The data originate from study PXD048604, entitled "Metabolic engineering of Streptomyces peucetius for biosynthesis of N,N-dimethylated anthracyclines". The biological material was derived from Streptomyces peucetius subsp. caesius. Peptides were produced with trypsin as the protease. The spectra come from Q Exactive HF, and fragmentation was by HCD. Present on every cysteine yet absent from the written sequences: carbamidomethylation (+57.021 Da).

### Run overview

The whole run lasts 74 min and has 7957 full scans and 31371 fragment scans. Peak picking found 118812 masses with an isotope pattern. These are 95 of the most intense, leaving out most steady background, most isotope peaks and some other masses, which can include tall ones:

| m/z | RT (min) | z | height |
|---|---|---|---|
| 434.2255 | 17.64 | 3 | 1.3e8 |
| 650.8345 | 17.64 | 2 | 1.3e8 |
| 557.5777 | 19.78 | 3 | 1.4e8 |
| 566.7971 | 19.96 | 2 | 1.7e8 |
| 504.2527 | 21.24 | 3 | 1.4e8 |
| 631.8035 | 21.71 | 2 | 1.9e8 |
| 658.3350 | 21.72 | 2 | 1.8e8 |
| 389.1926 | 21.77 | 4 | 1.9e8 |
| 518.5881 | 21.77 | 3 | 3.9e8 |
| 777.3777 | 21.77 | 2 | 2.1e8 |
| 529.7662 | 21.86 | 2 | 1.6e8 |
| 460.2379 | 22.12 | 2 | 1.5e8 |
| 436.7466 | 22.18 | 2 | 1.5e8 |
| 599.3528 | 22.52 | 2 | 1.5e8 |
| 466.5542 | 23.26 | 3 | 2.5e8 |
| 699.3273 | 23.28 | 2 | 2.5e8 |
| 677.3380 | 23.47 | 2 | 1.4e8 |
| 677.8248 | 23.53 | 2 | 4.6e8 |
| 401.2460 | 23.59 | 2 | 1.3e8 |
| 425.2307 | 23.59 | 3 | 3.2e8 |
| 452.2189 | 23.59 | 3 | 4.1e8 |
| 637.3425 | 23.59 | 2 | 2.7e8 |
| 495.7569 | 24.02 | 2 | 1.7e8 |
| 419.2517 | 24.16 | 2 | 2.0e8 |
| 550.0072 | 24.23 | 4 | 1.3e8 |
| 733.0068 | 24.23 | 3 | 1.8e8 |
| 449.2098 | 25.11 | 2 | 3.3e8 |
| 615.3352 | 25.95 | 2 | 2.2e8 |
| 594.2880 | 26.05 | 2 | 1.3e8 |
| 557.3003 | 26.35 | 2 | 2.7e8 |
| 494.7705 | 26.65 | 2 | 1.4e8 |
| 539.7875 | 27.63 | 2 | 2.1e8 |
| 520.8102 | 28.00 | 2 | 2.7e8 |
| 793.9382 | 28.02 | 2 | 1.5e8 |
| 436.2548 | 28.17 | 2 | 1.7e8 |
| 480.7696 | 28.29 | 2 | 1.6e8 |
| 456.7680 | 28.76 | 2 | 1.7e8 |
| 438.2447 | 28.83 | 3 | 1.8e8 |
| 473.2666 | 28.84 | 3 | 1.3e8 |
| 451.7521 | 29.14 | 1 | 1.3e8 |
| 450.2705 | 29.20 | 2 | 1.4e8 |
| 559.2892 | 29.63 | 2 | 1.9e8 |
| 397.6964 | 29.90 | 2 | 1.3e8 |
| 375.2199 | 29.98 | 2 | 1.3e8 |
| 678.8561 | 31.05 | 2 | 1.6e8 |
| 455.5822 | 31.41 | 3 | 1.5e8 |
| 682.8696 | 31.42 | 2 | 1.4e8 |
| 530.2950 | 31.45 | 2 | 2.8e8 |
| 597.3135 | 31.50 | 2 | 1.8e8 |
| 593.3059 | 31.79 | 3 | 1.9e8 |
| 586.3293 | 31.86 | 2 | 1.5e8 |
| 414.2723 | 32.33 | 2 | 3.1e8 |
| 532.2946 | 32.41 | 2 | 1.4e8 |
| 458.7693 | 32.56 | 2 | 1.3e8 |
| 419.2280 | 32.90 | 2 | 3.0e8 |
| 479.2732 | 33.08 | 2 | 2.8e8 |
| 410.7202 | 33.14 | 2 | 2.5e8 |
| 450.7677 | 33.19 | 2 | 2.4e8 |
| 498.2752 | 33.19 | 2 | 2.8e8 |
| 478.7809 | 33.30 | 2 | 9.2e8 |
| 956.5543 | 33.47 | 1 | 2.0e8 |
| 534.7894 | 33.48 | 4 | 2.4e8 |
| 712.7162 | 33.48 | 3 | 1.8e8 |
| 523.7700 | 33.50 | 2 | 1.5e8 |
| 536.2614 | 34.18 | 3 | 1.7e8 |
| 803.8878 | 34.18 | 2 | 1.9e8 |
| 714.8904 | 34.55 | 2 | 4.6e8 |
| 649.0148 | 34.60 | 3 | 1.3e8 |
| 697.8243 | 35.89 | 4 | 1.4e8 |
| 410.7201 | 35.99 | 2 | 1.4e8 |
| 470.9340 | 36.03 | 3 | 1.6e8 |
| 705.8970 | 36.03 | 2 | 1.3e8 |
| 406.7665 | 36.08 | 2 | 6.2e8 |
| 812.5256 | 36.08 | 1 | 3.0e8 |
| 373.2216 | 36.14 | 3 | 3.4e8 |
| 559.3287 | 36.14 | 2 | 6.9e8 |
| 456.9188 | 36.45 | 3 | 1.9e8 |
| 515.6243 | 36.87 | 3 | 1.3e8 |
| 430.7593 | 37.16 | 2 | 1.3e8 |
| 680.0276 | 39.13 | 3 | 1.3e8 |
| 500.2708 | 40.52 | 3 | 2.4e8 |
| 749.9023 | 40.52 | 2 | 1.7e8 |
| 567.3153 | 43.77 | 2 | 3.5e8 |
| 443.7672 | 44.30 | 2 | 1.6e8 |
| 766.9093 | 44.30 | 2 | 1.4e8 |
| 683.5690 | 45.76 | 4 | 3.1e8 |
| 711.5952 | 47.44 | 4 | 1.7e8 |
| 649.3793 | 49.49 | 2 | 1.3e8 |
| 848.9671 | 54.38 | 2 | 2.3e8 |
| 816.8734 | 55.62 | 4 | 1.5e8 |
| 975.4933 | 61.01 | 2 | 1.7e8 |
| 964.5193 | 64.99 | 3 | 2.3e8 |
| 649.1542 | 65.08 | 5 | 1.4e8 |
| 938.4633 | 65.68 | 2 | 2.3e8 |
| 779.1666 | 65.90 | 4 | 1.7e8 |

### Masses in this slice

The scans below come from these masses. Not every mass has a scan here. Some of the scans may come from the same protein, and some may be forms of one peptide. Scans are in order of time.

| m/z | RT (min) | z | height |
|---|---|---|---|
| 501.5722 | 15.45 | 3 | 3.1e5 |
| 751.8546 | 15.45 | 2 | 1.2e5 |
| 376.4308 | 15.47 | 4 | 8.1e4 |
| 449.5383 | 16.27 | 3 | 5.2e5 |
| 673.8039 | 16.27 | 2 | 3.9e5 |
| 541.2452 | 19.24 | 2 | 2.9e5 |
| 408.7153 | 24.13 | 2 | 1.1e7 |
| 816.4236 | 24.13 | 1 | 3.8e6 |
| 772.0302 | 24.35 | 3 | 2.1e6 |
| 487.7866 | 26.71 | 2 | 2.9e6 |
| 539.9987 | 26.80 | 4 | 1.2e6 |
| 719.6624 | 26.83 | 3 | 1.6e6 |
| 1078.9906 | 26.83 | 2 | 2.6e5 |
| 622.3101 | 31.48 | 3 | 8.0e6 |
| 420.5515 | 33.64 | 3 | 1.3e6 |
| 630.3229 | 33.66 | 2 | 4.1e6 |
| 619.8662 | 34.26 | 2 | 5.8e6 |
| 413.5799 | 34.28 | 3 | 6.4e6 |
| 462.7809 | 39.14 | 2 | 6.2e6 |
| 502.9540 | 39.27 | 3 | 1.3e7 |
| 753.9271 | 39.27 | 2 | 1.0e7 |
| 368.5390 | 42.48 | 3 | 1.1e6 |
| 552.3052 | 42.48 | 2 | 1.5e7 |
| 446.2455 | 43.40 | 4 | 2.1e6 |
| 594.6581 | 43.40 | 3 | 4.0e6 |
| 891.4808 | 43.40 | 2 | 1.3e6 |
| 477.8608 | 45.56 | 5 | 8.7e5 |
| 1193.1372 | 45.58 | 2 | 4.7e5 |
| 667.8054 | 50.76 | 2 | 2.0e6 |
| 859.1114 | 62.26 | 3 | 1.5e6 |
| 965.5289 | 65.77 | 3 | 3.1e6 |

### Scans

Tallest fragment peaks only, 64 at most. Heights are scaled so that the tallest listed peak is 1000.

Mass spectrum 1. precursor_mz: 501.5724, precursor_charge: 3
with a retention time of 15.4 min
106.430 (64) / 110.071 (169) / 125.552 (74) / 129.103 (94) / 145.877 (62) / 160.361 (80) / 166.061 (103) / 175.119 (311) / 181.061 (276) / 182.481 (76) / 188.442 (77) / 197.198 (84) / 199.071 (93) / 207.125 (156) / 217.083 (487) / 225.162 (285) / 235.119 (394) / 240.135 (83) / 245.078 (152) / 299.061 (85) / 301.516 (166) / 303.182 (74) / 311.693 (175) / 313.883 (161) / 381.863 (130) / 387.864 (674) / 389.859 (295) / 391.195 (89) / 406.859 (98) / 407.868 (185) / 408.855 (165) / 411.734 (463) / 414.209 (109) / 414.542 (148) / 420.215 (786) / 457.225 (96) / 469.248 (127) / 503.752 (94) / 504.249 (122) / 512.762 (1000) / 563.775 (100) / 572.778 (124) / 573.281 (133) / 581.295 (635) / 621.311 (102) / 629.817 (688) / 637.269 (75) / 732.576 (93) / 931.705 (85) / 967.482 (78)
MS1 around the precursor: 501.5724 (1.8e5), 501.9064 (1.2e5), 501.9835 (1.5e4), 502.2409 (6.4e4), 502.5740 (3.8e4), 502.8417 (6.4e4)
Shortlist:
#1 DEPHSDAEKYRR, almost certain, 99%
Source protein: Depupylase/deamidase Dop (dop, A0ABY6IHC8)
Fragment ions: y1 175.119, y4^2 311.693, y6^2 411.734, y7^2 469.248, y8^2 512.762, y9^2 581.295, y9^3 387.864, y10^2 629.817, y10^3 420.215, b2 245.078, y4-17^2 303.182, y8-18^2 503.752, y8-17^2 504.249, y9-17^2 572.778, y10-17^2 621.311, a2 217.083, internal-PH-28 207.125, internal-PH 235.119, immonium H 110.071, y9-17^2 isotope 573.281

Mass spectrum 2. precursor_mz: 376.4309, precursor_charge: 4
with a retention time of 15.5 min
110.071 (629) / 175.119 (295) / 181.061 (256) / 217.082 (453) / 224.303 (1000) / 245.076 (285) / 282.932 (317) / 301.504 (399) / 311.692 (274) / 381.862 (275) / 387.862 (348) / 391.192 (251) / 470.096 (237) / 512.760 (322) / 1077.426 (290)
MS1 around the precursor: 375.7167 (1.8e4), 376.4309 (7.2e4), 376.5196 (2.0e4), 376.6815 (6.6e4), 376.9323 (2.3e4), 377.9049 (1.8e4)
Same neutral mass as scan 1, in a different charge state and at about the same time. Shared peaks include scan 1's b2, y1, y4^2, y8^2 and y9^3.
Shortlist:
#1 DEPHSDAEKYRR, highly likely, 90%
Source protein: Depupylase/deamidase Dop (dop, A0ABY6IHC8)
Fragment ions: y1 175.119, y4^2 311.692, y8^2 512.760, y9^3 387.862, b2 245.076, a2 217.082, immonium H 110.071

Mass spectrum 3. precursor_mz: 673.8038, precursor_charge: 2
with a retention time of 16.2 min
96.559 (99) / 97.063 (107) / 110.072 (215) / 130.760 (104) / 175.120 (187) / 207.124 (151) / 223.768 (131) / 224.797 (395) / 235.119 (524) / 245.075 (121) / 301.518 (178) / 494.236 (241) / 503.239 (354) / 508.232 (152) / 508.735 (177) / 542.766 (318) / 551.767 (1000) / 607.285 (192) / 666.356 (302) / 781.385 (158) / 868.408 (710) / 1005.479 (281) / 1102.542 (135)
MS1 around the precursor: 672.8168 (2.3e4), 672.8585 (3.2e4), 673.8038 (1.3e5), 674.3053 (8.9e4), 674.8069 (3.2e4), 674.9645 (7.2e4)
Relative to scan 1, the neutral mass is about 156.10 Da lighter. Shared peaks include scan 1's b2 and y1. Moved by the same mass, divided by the ion's charge: scan 1's y9^2 to 503.239 (y8^2 here), y10^2 to 551.767 (y9^2 here).
Shortlist:
#1 DEPHSDAEKYR, almost certain, 99%
Source protein: Depupylase/deamidase Dop (dop, A0ABY6IHC8)
Fragment ions: y1 175.120, y5 666.356, y6 781.385, y7 868.408, y8 1005.479, y8^2 503.239, y9 1102.542, y9^2 551.767, b2 245.075, y8-18^2 494.236, y9-18^2 542.766, y10-18^2 607.285, internal-PH-28 207.124, internal-PH 235.119, immonium H 110.072

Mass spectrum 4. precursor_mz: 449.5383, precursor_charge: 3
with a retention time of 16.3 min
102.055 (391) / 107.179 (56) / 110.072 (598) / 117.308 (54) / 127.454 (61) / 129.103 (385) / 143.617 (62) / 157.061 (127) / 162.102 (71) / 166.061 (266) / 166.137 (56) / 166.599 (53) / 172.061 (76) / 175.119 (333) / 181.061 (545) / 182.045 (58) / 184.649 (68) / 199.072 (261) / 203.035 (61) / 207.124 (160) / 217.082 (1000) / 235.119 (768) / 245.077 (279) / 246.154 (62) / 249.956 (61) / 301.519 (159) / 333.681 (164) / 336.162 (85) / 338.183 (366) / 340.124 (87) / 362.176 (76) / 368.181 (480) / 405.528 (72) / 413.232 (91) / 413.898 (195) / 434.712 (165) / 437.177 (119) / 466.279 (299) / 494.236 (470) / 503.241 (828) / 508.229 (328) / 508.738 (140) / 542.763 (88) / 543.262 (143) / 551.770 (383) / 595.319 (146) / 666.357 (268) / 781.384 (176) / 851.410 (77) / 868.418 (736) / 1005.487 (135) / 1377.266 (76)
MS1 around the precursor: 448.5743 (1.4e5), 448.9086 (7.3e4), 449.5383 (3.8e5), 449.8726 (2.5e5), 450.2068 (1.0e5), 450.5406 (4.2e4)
The same neutral mass as scan 3, in a different charge state and at about the same time. Recurring here: scan 3's b2, y1, y5, y6, y7, y8, y8^2 and y9^2.
Shortlist:
#1 DEPHSDAEKYR, almost certain, 99%
Source protein: Depupylase/deamidase Dop (dop, A0ABY6IHC8)
Fragment ions: y1 175.119, y2 338.183, y3 466.279, y4 595.319, y5 666.357, y5^2 333.681, y6 781.384, y7 868.418, y7^2 434.712, y8 1005.487, y8^2 503.241, y9^2 551.770, y9^3 368.181, b2 245.077, y8-18^2 494.236, y9-18^2 542.763, a2 217.082, internal-PH-28 207.124, internal-PH 235.119, internal-HSD 340.124, internal-PHSD 437.177, immonium E 102.055, immonium H 110.072

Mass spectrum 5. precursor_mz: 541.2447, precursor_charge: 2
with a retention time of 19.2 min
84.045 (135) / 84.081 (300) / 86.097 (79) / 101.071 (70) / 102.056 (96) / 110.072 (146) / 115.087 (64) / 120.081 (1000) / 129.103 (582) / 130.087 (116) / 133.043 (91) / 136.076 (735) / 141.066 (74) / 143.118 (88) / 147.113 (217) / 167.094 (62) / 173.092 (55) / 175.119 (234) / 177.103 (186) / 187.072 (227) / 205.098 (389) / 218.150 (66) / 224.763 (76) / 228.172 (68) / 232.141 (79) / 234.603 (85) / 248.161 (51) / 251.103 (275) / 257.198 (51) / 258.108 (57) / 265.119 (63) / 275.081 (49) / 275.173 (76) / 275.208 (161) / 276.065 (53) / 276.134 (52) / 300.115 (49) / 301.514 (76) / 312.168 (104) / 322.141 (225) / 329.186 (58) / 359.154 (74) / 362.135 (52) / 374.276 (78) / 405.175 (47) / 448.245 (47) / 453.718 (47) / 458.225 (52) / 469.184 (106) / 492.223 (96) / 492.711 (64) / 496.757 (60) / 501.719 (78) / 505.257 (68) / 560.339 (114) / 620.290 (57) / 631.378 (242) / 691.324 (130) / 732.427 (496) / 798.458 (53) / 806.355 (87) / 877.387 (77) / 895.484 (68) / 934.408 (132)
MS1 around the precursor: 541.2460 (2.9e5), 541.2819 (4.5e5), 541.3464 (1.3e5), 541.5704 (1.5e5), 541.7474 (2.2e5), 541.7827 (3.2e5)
Shortlist:
#1 FGADADEQTK, almost certain, 99%
Source protein: Depupylase/deamidase Dop (dop, A0ABY6IHC8)
Fragment ions: y1 147.113, y2 248.161, y4 505.257, y5 620.290, y6 691.324, y7 806.355, y8 877.387, y9 934.408, b2 205.098, b3 276.134, y1-18 129.103, y1-17 130.087, a2 177.103, internal-ADA 258.108, internal-EQT 359.154, immonium E-18 84.045, immonium K-17 84.081, immonium Q 101.071, immonium E 102.056, immonium F 120.081

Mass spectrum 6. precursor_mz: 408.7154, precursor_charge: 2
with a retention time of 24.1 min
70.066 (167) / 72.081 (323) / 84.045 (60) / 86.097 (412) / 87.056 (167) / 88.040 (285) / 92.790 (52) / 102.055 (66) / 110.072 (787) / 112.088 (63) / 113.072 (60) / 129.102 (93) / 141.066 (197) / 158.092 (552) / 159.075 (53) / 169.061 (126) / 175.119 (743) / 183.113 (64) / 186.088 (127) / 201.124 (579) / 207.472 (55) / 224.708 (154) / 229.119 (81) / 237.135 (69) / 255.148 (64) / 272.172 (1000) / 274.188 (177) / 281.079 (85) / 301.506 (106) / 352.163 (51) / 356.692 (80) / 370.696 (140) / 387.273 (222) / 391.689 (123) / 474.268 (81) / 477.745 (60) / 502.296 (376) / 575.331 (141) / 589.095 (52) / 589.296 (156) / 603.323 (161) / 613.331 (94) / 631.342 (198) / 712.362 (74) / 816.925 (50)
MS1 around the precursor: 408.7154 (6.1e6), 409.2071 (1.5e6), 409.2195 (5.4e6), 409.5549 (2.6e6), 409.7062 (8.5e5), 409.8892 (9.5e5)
Shortlist:
#1 NAEDLVR, almost certain, 99%
Source protein: Depupylase/deamidase Dop (dop, A0ABY6IHC8)
Fragment ions: y1 175.119, y2 274.188, y3 387.273, y4 502.296, y5 631.342, b2 186.088, y5-18 613.331, b2-17 169.061, a1 87.056, a2 158.092, immonium V 72.081, immonium E-18 84.045, immonium L/I 86.097, immonium D 88.040, immonium E 102.055, immonium R-17 112.088

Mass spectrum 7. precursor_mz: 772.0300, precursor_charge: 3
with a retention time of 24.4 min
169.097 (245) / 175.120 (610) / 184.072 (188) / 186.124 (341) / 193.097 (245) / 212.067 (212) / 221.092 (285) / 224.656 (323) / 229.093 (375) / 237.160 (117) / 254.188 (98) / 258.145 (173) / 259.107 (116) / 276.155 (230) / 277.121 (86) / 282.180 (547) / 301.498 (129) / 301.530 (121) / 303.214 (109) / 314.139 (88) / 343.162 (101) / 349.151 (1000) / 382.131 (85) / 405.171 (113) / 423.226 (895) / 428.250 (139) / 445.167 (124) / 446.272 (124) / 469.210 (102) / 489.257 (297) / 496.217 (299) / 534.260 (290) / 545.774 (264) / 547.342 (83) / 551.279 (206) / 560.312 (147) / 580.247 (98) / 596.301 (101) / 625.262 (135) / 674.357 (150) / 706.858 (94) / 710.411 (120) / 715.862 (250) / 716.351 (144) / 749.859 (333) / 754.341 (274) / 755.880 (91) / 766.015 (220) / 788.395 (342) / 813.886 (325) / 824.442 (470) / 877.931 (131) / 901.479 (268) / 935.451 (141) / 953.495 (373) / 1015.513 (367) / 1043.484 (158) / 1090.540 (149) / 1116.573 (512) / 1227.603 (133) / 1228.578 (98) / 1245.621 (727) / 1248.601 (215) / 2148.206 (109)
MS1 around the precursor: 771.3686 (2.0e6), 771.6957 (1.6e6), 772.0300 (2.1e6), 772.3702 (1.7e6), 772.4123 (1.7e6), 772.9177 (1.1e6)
Shortlist:
#1 NNTDN(deam)KGASYGTHENYLMKR, about even, 60%
#2 NNTDNKGASYGTHENYLMKR as its M+1 isotope, less likely, 30%
Either deamidation, or the instrument picked a heavier isotope.
Source protein: Depupylase/deamidase Dop (dop, A0ABY6IHC8)
Fragment ions, taking the likeliest candidate: y1 175.120, y2 303.214, y4 547.342, y5 710.411, y6 824.442, y7 953.495, y8 1090.540, y8^2 545.774, y9^2 596.301, y10 1248.601, y12^2 749.859, y14^2 813.886, y15^2 877.931, y16^2 935.451, y18^2 1043.484, b2 229.093, b4 445.167, b2-17 212.067, p-18^3 766.015

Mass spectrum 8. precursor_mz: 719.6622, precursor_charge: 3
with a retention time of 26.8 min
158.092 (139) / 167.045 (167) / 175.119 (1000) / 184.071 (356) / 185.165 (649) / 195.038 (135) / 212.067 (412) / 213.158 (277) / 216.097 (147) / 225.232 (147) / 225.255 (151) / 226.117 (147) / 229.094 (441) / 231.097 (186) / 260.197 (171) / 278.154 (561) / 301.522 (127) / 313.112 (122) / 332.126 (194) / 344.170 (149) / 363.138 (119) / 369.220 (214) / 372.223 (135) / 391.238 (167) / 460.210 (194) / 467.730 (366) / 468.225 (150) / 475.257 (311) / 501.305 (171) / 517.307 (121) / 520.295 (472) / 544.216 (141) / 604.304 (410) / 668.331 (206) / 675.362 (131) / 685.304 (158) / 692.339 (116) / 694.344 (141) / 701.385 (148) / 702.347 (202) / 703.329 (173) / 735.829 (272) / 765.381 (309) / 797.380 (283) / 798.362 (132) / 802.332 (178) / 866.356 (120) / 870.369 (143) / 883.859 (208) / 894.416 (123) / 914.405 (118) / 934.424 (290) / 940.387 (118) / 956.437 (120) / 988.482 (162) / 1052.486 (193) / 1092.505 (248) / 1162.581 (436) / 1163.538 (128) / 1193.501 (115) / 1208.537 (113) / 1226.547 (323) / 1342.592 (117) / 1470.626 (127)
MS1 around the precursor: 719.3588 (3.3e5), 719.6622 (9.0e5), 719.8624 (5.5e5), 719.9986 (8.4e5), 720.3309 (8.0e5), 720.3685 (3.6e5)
Shortlist:
#1 NNTDNKGASYGTHENYLMK, almost certain, 99%
Source protein: Depupylase/deamidase Dop (dop, A0ABY6IHC8)
Fragment ions: y2 278.154, y3 391.238, y5 668.331, y6 797.380, y7 934.424, y7^2 467.730, y9 1092.505, y11 1342.592, y13 1470.626, y13^2 735.829, y16^2 914.405, b2 229.094, b15^2 802.332, b16^2 883.859, b17^2 940.387, y17-17^2 956.437, b2-17 212.067, b3-17 313.112, internal-GAS 216.097

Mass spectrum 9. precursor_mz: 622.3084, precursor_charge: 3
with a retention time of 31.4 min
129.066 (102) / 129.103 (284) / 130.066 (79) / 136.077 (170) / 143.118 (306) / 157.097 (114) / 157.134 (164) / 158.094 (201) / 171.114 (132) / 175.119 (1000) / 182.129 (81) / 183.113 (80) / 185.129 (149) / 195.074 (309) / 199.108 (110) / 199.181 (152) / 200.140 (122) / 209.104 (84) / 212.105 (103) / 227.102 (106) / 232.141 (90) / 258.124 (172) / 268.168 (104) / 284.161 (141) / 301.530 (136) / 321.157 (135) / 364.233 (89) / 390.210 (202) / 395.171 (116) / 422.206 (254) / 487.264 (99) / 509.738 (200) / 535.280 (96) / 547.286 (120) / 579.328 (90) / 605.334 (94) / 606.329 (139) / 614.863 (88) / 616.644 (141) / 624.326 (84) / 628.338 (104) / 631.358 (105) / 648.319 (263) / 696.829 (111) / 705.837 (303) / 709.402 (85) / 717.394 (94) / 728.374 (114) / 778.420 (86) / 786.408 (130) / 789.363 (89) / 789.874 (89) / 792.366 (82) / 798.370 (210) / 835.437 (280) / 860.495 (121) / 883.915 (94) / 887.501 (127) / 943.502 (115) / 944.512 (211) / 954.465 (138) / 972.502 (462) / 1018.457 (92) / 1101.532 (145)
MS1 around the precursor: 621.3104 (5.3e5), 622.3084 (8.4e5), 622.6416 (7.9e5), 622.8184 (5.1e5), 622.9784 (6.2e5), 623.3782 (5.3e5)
Shortlist:
#1 VGIGQDGHEHGFQLSQR, about even, 50%
#2 VGIGQDGHEHGFQISQR, about even, 50%
The I/L forms fit the peaks equally well.
Source protein: Depupylase/deamidase Dop (dop, A0ABY6IHC8)
Fragment ions, taking the likeliest candidate: y1 175.119, y3 390.210, y5 631.358, y6 778.420, y7 835.437, y8 972.502, y9 1101.532, y11^2 648.319, y12^2 705.837, y14^2 798.370, b2 157.097, y1-17 158.094, y12-18^2 696.829, y14-18^2 789.363, a2 129.103

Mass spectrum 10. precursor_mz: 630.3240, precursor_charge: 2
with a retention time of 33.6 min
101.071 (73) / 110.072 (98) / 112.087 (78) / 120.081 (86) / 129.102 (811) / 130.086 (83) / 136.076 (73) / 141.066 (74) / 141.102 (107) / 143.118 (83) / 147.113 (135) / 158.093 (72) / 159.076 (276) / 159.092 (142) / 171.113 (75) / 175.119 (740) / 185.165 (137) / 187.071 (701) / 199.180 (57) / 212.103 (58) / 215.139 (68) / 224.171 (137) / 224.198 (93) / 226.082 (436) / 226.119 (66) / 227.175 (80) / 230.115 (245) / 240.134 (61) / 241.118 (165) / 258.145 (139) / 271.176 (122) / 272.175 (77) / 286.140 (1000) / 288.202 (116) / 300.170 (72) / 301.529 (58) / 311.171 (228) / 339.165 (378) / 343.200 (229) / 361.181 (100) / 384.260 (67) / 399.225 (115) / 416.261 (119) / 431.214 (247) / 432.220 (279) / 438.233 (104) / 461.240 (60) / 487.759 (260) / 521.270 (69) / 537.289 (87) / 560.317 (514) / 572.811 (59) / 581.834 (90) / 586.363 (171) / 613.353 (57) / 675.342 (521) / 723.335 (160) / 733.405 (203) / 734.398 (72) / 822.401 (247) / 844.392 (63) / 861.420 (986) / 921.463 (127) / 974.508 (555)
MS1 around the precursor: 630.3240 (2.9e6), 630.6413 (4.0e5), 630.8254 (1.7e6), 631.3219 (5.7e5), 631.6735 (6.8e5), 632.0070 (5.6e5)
Shortlist:
#1 DAVLWDKAGER, almost certain, 99%
Source protein: Depupylase/deamidase Dop (dop, A0ABY6IHC8)
Fragment ions: y1 175.119, y3 361.181, y4 432.220, y5 560.317, y6 675.342, y7 861.420, y7^2 431.214, y8 974.508, y8^2 487.759, y9^2 537.289, y10^2 572.811, b2 187.071, b3 286.140, b4 399.225, y1-17 158.093, y7-17 844.392, a2 159.076, a3 258.145, internal-AV-28 143.118, internal-AV 171.113, internal-LW-28 272.175, internal-LW 300.170, immonium R-17 112.087, immonium W 159.092

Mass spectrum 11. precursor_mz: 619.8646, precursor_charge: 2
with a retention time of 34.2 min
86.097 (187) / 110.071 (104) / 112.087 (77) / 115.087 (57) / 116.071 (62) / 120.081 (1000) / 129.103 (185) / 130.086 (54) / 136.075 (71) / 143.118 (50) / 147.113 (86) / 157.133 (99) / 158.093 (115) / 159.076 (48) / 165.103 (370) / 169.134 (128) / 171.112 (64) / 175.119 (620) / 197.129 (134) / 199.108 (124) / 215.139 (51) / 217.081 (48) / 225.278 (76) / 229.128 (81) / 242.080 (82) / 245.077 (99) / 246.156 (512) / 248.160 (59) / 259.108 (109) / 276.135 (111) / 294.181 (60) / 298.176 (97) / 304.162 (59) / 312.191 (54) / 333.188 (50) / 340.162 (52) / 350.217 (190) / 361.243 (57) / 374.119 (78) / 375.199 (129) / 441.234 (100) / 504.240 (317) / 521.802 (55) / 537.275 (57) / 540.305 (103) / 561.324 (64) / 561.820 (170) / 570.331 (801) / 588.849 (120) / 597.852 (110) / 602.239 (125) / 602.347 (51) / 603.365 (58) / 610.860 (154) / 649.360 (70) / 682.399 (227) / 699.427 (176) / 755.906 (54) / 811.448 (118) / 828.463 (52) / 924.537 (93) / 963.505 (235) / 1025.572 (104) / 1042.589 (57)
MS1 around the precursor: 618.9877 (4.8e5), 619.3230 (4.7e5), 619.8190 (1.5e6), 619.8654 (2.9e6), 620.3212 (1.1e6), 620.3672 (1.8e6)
Shortlist:
#1 VPTLEPLRGTR, almost certain, 99%
Source protein: Depupylase/deamidase Dop (dop, A0ABY6IHC8)
Fragment ions: y1 175.119, y3 333.188, y6 699.427, y6^2 350.217, y7 828.463, y9 1042.589, y9^2 521.802, y10^2 570.331, b2 197.129, b3 298.176, b5 540.305, y1-17 158.093, y6-17 682.399, y7-17 811.448, y8-17 924.537, y9-17 1025.572, y10-18^2 561.324, y10-17^2 561.820, a2 169.134, p-18^2 610.860, internal-GT 159.076, internal-PT-28 171.112, internal-PT 199.108, internal-TL 215.139, internal-PTL-18 294.181, internal-PTL 312.191, internal-PTLE 441.234, immonium L/I 86.097, immonium R-17 112.087

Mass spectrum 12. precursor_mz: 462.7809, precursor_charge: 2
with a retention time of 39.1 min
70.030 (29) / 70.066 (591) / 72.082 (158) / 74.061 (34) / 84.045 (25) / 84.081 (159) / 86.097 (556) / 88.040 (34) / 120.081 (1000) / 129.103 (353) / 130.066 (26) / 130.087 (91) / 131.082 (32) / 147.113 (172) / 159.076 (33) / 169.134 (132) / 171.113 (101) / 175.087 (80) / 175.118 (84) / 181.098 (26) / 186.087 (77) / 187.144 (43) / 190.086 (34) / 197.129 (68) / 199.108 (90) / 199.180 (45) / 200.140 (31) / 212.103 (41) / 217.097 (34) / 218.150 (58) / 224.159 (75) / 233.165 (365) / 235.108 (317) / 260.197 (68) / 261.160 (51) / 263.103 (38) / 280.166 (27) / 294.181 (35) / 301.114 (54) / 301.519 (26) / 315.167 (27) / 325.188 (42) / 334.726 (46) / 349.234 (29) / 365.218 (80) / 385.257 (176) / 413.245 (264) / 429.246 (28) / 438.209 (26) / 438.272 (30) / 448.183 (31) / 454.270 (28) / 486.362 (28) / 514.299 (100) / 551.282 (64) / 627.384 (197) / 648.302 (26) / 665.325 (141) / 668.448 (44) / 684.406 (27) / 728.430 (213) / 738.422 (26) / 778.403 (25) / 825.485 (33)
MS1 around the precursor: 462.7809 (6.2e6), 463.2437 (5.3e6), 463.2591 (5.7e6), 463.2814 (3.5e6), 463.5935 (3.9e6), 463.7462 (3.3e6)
Against scan 11, the neutral mass is about 314.17 Da lighter. The peaks in common include scan 11's b2 and y1. Moved by the same mass, divided by the ion's charge: that scan's y6 to 385.257 (y3 here), y7 to 514.299 (y4 here), y9 to 728.430 (y6 here), y10^2 to 413.245 (y7^2 here).
Shortlist:
#1 VPTLEPLR, almost certain, 99%
Source protein: Depupylase/deamidase Dop (dop, A0ABY6IHC8)
Fragment ions: y1 175.118, y3 385.257, y4 514.299, y5 627.384, y6 728.430, y7 825.485, y7^2 413.245, b2 197.129, b3-18 280.166, a2 169.134, p-17^2 454.270, immonium P 70.066, immonium V 72.082, immonium T 74.061, immonium E-18 84.045, immonium L/I 86.097

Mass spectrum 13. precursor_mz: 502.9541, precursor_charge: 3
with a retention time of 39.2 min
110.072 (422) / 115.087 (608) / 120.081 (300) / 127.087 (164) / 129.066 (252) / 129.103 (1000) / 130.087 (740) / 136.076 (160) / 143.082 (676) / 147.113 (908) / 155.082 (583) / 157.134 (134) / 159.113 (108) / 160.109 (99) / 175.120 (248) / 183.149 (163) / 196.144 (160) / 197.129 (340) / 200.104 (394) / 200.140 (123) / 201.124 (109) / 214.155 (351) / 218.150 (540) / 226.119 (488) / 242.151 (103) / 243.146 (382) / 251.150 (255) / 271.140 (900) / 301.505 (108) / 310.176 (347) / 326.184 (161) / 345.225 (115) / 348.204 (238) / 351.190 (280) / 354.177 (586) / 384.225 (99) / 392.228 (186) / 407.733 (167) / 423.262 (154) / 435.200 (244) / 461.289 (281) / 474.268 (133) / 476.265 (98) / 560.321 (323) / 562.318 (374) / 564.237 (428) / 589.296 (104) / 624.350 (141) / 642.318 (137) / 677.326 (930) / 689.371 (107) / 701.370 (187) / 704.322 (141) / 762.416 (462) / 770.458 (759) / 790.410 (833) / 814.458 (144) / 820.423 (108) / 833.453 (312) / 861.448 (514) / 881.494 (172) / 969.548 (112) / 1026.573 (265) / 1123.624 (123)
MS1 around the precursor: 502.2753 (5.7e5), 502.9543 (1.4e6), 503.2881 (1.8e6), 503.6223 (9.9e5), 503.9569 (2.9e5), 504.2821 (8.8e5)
Shortlist:
#1 AAQLPGAQPIHLYK, almost certain, 99%
Source protein: Depupylase/deamidase Dop (dop, A0ABY6IHC8)
Fragment ions: y1 147.113, y2 310.176, y3 423.262, y4 560.321, y6 770.458, y8 969.548, y9 1026.573, y10 1123.624, y10^2 562.318, b2 143.082, b3 271.140, b4 384.225, y1-18 129.103, y1-17 130.087, y7-17 881.494, a2 115.087, a3 243.146, internal-PGA 226.119, internal-PIH 348.204, internal-PGAQ 354.177, internal-PIHL 461.289, internal-QPIH 476.265, internal-PIHLY 624.350, immonium H 110.072, immonium Y 136.076

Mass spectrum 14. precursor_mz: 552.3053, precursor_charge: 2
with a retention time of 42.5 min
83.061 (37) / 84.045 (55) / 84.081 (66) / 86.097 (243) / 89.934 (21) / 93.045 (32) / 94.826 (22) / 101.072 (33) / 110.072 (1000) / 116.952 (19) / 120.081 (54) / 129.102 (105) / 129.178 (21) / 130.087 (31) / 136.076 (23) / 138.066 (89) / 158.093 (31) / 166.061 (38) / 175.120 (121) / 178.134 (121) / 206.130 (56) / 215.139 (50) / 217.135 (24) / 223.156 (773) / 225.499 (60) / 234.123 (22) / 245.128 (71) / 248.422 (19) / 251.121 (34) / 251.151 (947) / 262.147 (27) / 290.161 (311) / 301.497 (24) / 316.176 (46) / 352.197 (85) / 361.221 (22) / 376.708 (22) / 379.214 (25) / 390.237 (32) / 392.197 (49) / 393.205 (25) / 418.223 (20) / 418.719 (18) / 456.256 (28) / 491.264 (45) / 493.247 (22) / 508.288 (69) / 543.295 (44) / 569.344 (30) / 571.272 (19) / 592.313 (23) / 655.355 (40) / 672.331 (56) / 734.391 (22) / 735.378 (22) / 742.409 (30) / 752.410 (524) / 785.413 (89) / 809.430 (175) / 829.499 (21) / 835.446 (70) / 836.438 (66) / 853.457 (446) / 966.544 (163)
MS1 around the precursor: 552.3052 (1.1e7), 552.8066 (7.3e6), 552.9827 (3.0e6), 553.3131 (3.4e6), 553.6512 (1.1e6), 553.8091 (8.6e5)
Shortlist:
#1 HLTPFFVSR, almost certain, 99%
Source protein: Depupylase/deamidase Dop (dop, A0ABY6IHC8)
Fragment ions: y1 175.120, y2 262.147, y3 361.221, y4 508.288, y5 655.355, y6 752.410, y6^2 376.708, y7 853.457, y8 966.544, b2 251.151, b3 352.197, y1-17 158.093, y2-17 245.128, y4-17 491.264, y6-18 734.391, y6-17 735.378, y7-18 835.446, y7-17 836.438, y7-18^2 418.223, y7-17^2 418.719, a2 223.156, p-18^2 543.295, internal-LT 215.139, internal-PFF 392.197, internal-TPFF 493.247, immonium L/I 86.097, immonium H 110.072, immonium F 120.081

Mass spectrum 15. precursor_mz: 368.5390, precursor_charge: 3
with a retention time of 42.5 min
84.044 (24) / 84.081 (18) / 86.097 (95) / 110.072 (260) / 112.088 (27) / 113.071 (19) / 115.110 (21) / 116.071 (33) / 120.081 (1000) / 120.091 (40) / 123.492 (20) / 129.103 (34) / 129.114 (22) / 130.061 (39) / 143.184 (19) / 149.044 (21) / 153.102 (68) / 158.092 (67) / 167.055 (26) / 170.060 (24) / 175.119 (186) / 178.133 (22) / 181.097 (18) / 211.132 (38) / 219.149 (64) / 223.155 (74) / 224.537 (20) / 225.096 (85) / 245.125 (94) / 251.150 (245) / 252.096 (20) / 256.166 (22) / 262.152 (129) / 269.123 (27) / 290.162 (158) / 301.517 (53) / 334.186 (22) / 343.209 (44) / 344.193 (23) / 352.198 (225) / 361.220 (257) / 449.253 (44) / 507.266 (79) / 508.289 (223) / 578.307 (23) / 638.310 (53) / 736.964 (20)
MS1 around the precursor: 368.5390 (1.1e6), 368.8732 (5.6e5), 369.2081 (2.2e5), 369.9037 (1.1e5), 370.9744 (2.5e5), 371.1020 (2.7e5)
Same neutral mass as scan 14, in a different charge state and at about the same time. Shared peaks include scan 14's b2, b3, y1, y2, y3 and y4.
Shortlist:
#1 HLTPFFVSR, almost certain, 99%
Source protein: Depupylase/deamidase Dop (dop, A0ABY6IHC8)
Fragment ions: y1 175.119, y2 262.152, y3 361.220, y4 508.289, b2 251.150, b3 352.198, b4 449.253, y1-17 158.092, y2-17 245.125, y3-18 343.209, y3-17 344.193, b3-18 334.186, b5-18 578.307, a2 223.155, immonium L/I 86.097, immonium H 110.072, immonium R-17 112.088, immonium F 120.081, immonium R 129.114

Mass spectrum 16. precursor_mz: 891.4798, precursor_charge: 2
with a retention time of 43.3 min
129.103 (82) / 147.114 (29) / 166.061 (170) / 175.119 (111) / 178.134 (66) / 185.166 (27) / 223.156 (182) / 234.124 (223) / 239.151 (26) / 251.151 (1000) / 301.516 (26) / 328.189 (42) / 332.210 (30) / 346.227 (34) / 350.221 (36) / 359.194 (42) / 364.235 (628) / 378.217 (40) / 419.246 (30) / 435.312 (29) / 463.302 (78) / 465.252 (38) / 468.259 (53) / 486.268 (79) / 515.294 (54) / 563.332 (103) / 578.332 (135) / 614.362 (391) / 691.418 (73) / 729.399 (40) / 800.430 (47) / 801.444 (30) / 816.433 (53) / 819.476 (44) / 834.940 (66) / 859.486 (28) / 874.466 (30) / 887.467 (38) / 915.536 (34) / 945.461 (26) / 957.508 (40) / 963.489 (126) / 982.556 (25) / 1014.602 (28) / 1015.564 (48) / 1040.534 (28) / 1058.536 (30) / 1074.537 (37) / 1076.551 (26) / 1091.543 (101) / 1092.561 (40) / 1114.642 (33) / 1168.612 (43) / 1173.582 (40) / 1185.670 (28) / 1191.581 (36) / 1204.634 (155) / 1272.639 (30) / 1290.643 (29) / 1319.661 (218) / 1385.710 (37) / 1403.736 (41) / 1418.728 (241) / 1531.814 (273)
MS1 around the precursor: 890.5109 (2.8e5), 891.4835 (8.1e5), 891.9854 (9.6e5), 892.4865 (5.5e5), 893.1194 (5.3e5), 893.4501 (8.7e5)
Shortlist:
#1 LHLVDLQYADVRPDK, almost certain, 99%
Source protein: Depupylase/deamidase Dop (dop, A0ABY6IHC8)
Fragment ions: y1 147.114, y3 359.194, y4 515.294, y5 614.362, y6 729.399, y7 800.430, y8 963.489, y9 1091.543, y10 1204.634, y11 1319.661, y12 1418.728, y13 1531.814, y14^2 834.940, b2 251.151, b3 364.235, b4 463.302, b5 578.332, b6 691.418, b7 819.476, b10 1168.612, y1-18 129.103, y9-17 1074.537, b3-18 346.227, a2 223.156, a4 435.312, internal-LVD 328.189, internal-HLV 350.221, internal-DVRP 468.259

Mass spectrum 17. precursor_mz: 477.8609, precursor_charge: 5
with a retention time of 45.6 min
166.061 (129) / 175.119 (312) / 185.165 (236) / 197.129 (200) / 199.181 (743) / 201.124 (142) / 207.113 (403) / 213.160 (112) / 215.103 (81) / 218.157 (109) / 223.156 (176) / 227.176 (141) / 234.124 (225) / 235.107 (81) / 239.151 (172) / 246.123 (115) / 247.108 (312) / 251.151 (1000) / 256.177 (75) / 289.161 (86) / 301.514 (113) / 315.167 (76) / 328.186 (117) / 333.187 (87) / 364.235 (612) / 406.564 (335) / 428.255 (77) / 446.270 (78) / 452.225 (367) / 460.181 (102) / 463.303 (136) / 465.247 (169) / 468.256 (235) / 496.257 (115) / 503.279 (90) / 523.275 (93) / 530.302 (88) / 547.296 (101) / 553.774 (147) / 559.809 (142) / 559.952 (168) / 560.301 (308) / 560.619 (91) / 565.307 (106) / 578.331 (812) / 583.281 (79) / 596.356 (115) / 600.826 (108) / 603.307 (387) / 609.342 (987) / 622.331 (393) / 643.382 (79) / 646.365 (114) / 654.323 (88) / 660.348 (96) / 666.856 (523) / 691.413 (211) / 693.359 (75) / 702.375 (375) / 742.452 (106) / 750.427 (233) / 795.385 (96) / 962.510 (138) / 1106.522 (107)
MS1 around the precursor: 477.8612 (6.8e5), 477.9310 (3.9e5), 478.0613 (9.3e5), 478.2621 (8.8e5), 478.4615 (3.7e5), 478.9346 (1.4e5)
Relative to scan 16, this peptide measures about 603.32 Da heavier. The peaks in common include that scan's b2, b3, b4, b5 and b6. Moved by the same mass: that scan's y1 to 750.427 (y6 here), y3 to 962.510 (y8 here).
Shortlist:
#1 LHLVDLQYADVRPDKGLYNR, almost certain, 99%
Source protein: Depupylase/deamidase Dop (dop, A0ABY6IHC8)
Fragment ions: y1 175.119, y2 289.161, y3 452.225, y4 565.307, y5 622.331, y6 750.427, y8 962.510, y9^2 559.809, y10^2 609.342, y10^3 406.564, y11^2 666.856, y12^2 702.375, b2 251.151, b3 364.235, b4 463.303, b5 578.331, b6 691.413, y4-18 547.296, y10-17^2 600.826, a2 223.156, internal-LV-28 185.165, internal-YA-28 207.113, internal-LV 213.160, internal-VD 215.103, internal-YA 235.107, internal-VR 256.177, internal-LVD 328.186, internal-HLVD 465.247, internal-DVRP 468.256

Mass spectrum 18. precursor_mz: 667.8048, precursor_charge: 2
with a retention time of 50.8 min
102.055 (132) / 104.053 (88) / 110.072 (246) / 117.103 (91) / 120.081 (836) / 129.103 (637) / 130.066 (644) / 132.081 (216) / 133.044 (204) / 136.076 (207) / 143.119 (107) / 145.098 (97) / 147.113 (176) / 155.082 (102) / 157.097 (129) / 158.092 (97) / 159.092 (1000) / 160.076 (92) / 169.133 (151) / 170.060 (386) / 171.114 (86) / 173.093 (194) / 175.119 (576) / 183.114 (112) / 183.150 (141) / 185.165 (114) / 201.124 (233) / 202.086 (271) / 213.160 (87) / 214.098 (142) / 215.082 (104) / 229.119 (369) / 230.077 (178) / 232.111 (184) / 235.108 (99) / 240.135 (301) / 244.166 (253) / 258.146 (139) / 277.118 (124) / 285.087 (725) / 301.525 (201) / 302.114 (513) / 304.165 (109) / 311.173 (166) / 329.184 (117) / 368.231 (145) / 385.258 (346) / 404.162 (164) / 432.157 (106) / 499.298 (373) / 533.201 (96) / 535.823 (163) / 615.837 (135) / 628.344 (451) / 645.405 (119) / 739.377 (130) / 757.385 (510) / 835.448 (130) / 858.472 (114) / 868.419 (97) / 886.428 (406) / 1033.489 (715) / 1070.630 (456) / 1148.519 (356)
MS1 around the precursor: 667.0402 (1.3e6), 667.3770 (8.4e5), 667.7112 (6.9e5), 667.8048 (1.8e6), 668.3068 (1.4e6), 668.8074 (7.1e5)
Shortlist:
#1 WDFEEENPLR, almost certain, 99%
Source protein: Depupylase/deamidase Dop (dop, A0ABY6IHC8)
Fragment ions: y1 175.119, y3 385.258, y4 499.298, y5 628.344, y6 757.385, y7 886.428, y8 1033.489, y9 1148.519, b2 302.114, y1-17 158.092, y3-17 368.231, y6-18 739.377, y7-18 868.419, internal-FE 277.118, immonium E 102.055, immonium F 120.081, immonium W 159.092

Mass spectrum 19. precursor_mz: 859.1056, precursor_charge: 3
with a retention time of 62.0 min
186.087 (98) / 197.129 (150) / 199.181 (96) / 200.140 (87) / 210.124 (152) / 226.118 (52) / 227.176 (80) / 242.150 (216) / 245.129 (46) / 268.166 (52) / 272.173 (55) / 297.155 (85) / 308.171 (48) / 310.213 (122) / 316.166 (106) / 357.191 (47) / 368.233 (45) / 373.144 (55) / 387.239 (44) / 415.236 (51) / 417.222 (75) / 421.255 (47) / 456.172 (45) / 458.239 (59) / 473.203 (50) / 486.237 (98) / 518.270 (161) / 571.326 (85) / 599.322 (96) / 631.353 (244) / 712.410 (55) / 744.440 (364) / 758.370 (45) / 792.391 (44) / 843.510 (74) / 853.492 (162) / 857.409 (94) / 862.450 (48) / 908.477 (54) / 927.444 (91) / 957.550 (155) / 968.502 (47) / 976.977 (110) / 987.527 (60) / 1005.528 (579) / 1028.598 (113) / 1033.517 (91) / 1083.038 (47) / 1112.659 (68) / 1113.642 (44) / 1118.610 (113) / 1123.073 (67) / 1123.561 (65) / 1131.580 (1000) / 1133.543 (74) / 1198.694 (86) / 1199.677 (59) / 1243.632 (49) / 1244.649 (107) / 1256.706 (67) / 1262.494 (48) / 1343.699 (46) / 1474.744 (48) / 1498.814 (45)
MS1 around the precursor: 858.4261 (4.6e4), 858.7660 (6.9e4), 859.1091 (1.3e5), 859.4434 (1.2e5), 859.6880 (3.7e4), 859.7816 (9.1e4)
Shortlist:
#1 EAADSSQLTDEDIGLANVILTNGAR as its M+2 isotope, highly likely, 90%
Source protein: Depupylase/deamidase Dop (dop, A0ABY6IHC8)
Fragment ions: y4 417.222, y5 518.270, y6 631.353, y7 744.440, y8 843.510, y9 957.550, y10 1028.598, y12 1198.694, b12 1262.494, b5-18 456.172

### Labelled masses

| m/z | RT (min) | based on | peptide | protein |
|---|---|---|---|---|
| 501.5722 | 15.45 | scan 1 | DEPHSDAEKYRR | dop |
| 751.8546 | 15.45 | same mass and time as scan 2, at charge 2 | DEPHSDAEKYRR | dop |
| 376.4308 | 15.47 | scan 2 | DEPHSDAEKYRR | dop |
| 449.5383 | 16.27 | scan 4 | DEPHSDAEKYR | dop |
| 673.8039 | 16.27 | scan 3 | DEPHSDAEKYR | dop |
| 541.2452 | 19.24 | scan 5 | FGADADEQTK | dop |
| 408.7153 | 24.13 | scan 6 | NAEDLVR | dop |
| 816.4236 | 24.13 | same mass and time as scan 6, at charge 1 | NAEDLVR | dop |
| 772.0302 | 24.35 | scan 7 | NNTDN(deam)KGASYGTHENYLMKR (uncertain) | dop |
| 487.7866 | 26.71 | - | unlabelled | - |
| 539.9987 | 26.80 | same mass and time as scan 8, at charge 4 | NNTDNKGASYGTHENYLMK | dop |
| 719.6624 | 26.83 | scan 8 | NNTDNKGASYGTHENYLMK | dop |
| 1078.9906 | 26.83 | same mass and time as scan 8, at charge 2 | NNTDNKGASYGTHENYLMK | dop |
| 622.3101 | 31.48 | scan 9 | VGIGQDGHEHGFQLSQR (I or L uncertain) | dop |
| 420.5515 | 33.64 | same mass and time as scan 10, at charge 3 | DAVLWDKAGER | dop |
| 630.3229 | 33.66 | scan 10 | DAVLWDKAGER | dop |
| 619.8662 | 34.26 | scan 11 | VPTLEPLRGTR | dop |
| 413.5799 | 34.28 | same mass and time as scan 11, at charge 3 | VPTLEPLRGTR | dop |
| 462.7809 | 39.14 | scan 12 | VPTLEPLR | dop |
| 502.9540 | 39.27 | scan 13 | AAQLPGAQPIHLYK | dop |
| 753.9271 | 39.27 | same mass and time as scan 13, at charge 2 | AAQLPGAQPIHLYK | dop |
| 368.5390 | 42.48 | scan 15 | HLTPFFVSR | dop |
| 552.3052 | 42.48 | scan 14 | HLTPFFVSR | dop |
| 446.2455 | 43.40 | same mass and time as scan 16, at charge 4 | LHLVDLQYADVRPDK | dop |
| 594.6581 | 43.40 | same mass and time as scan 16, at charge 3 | LHLVDLQYADVRPDK | dop |
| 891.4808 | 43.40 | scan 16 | LHLVDLQYADVRPDK | dop |
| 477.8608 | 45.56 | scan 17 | LHLVDLQYADVRPDKGLYNR | dop |
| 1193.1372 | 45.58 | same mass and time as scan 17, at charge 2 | LHLVDLQYADVRPDKGLYNR | dop |
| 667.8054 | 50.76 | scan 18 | WDFEEENPLR | dop |
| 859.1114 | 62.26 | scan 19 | EAADSSQLTDEDIGLANVILTNGAR as its M+2 isotope | dop |
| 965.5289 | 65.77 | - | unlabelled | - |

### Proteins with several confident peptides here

- Scans 1, 2, 3, 4, 5, 6, 7, 8, 9, 10, 11, 12, 13, 14, 15, 16, 17, 18 and 19: 16 peptides of Depupylase/deamidase Dop (dop, A0ABY6IHC8). These scans cover residues 42-51, 61-85, 105-115, 124-157, 167-175, 184-200, 223-234, 323-332, 381-400, 464-474 and 486-492 of its 497 residues.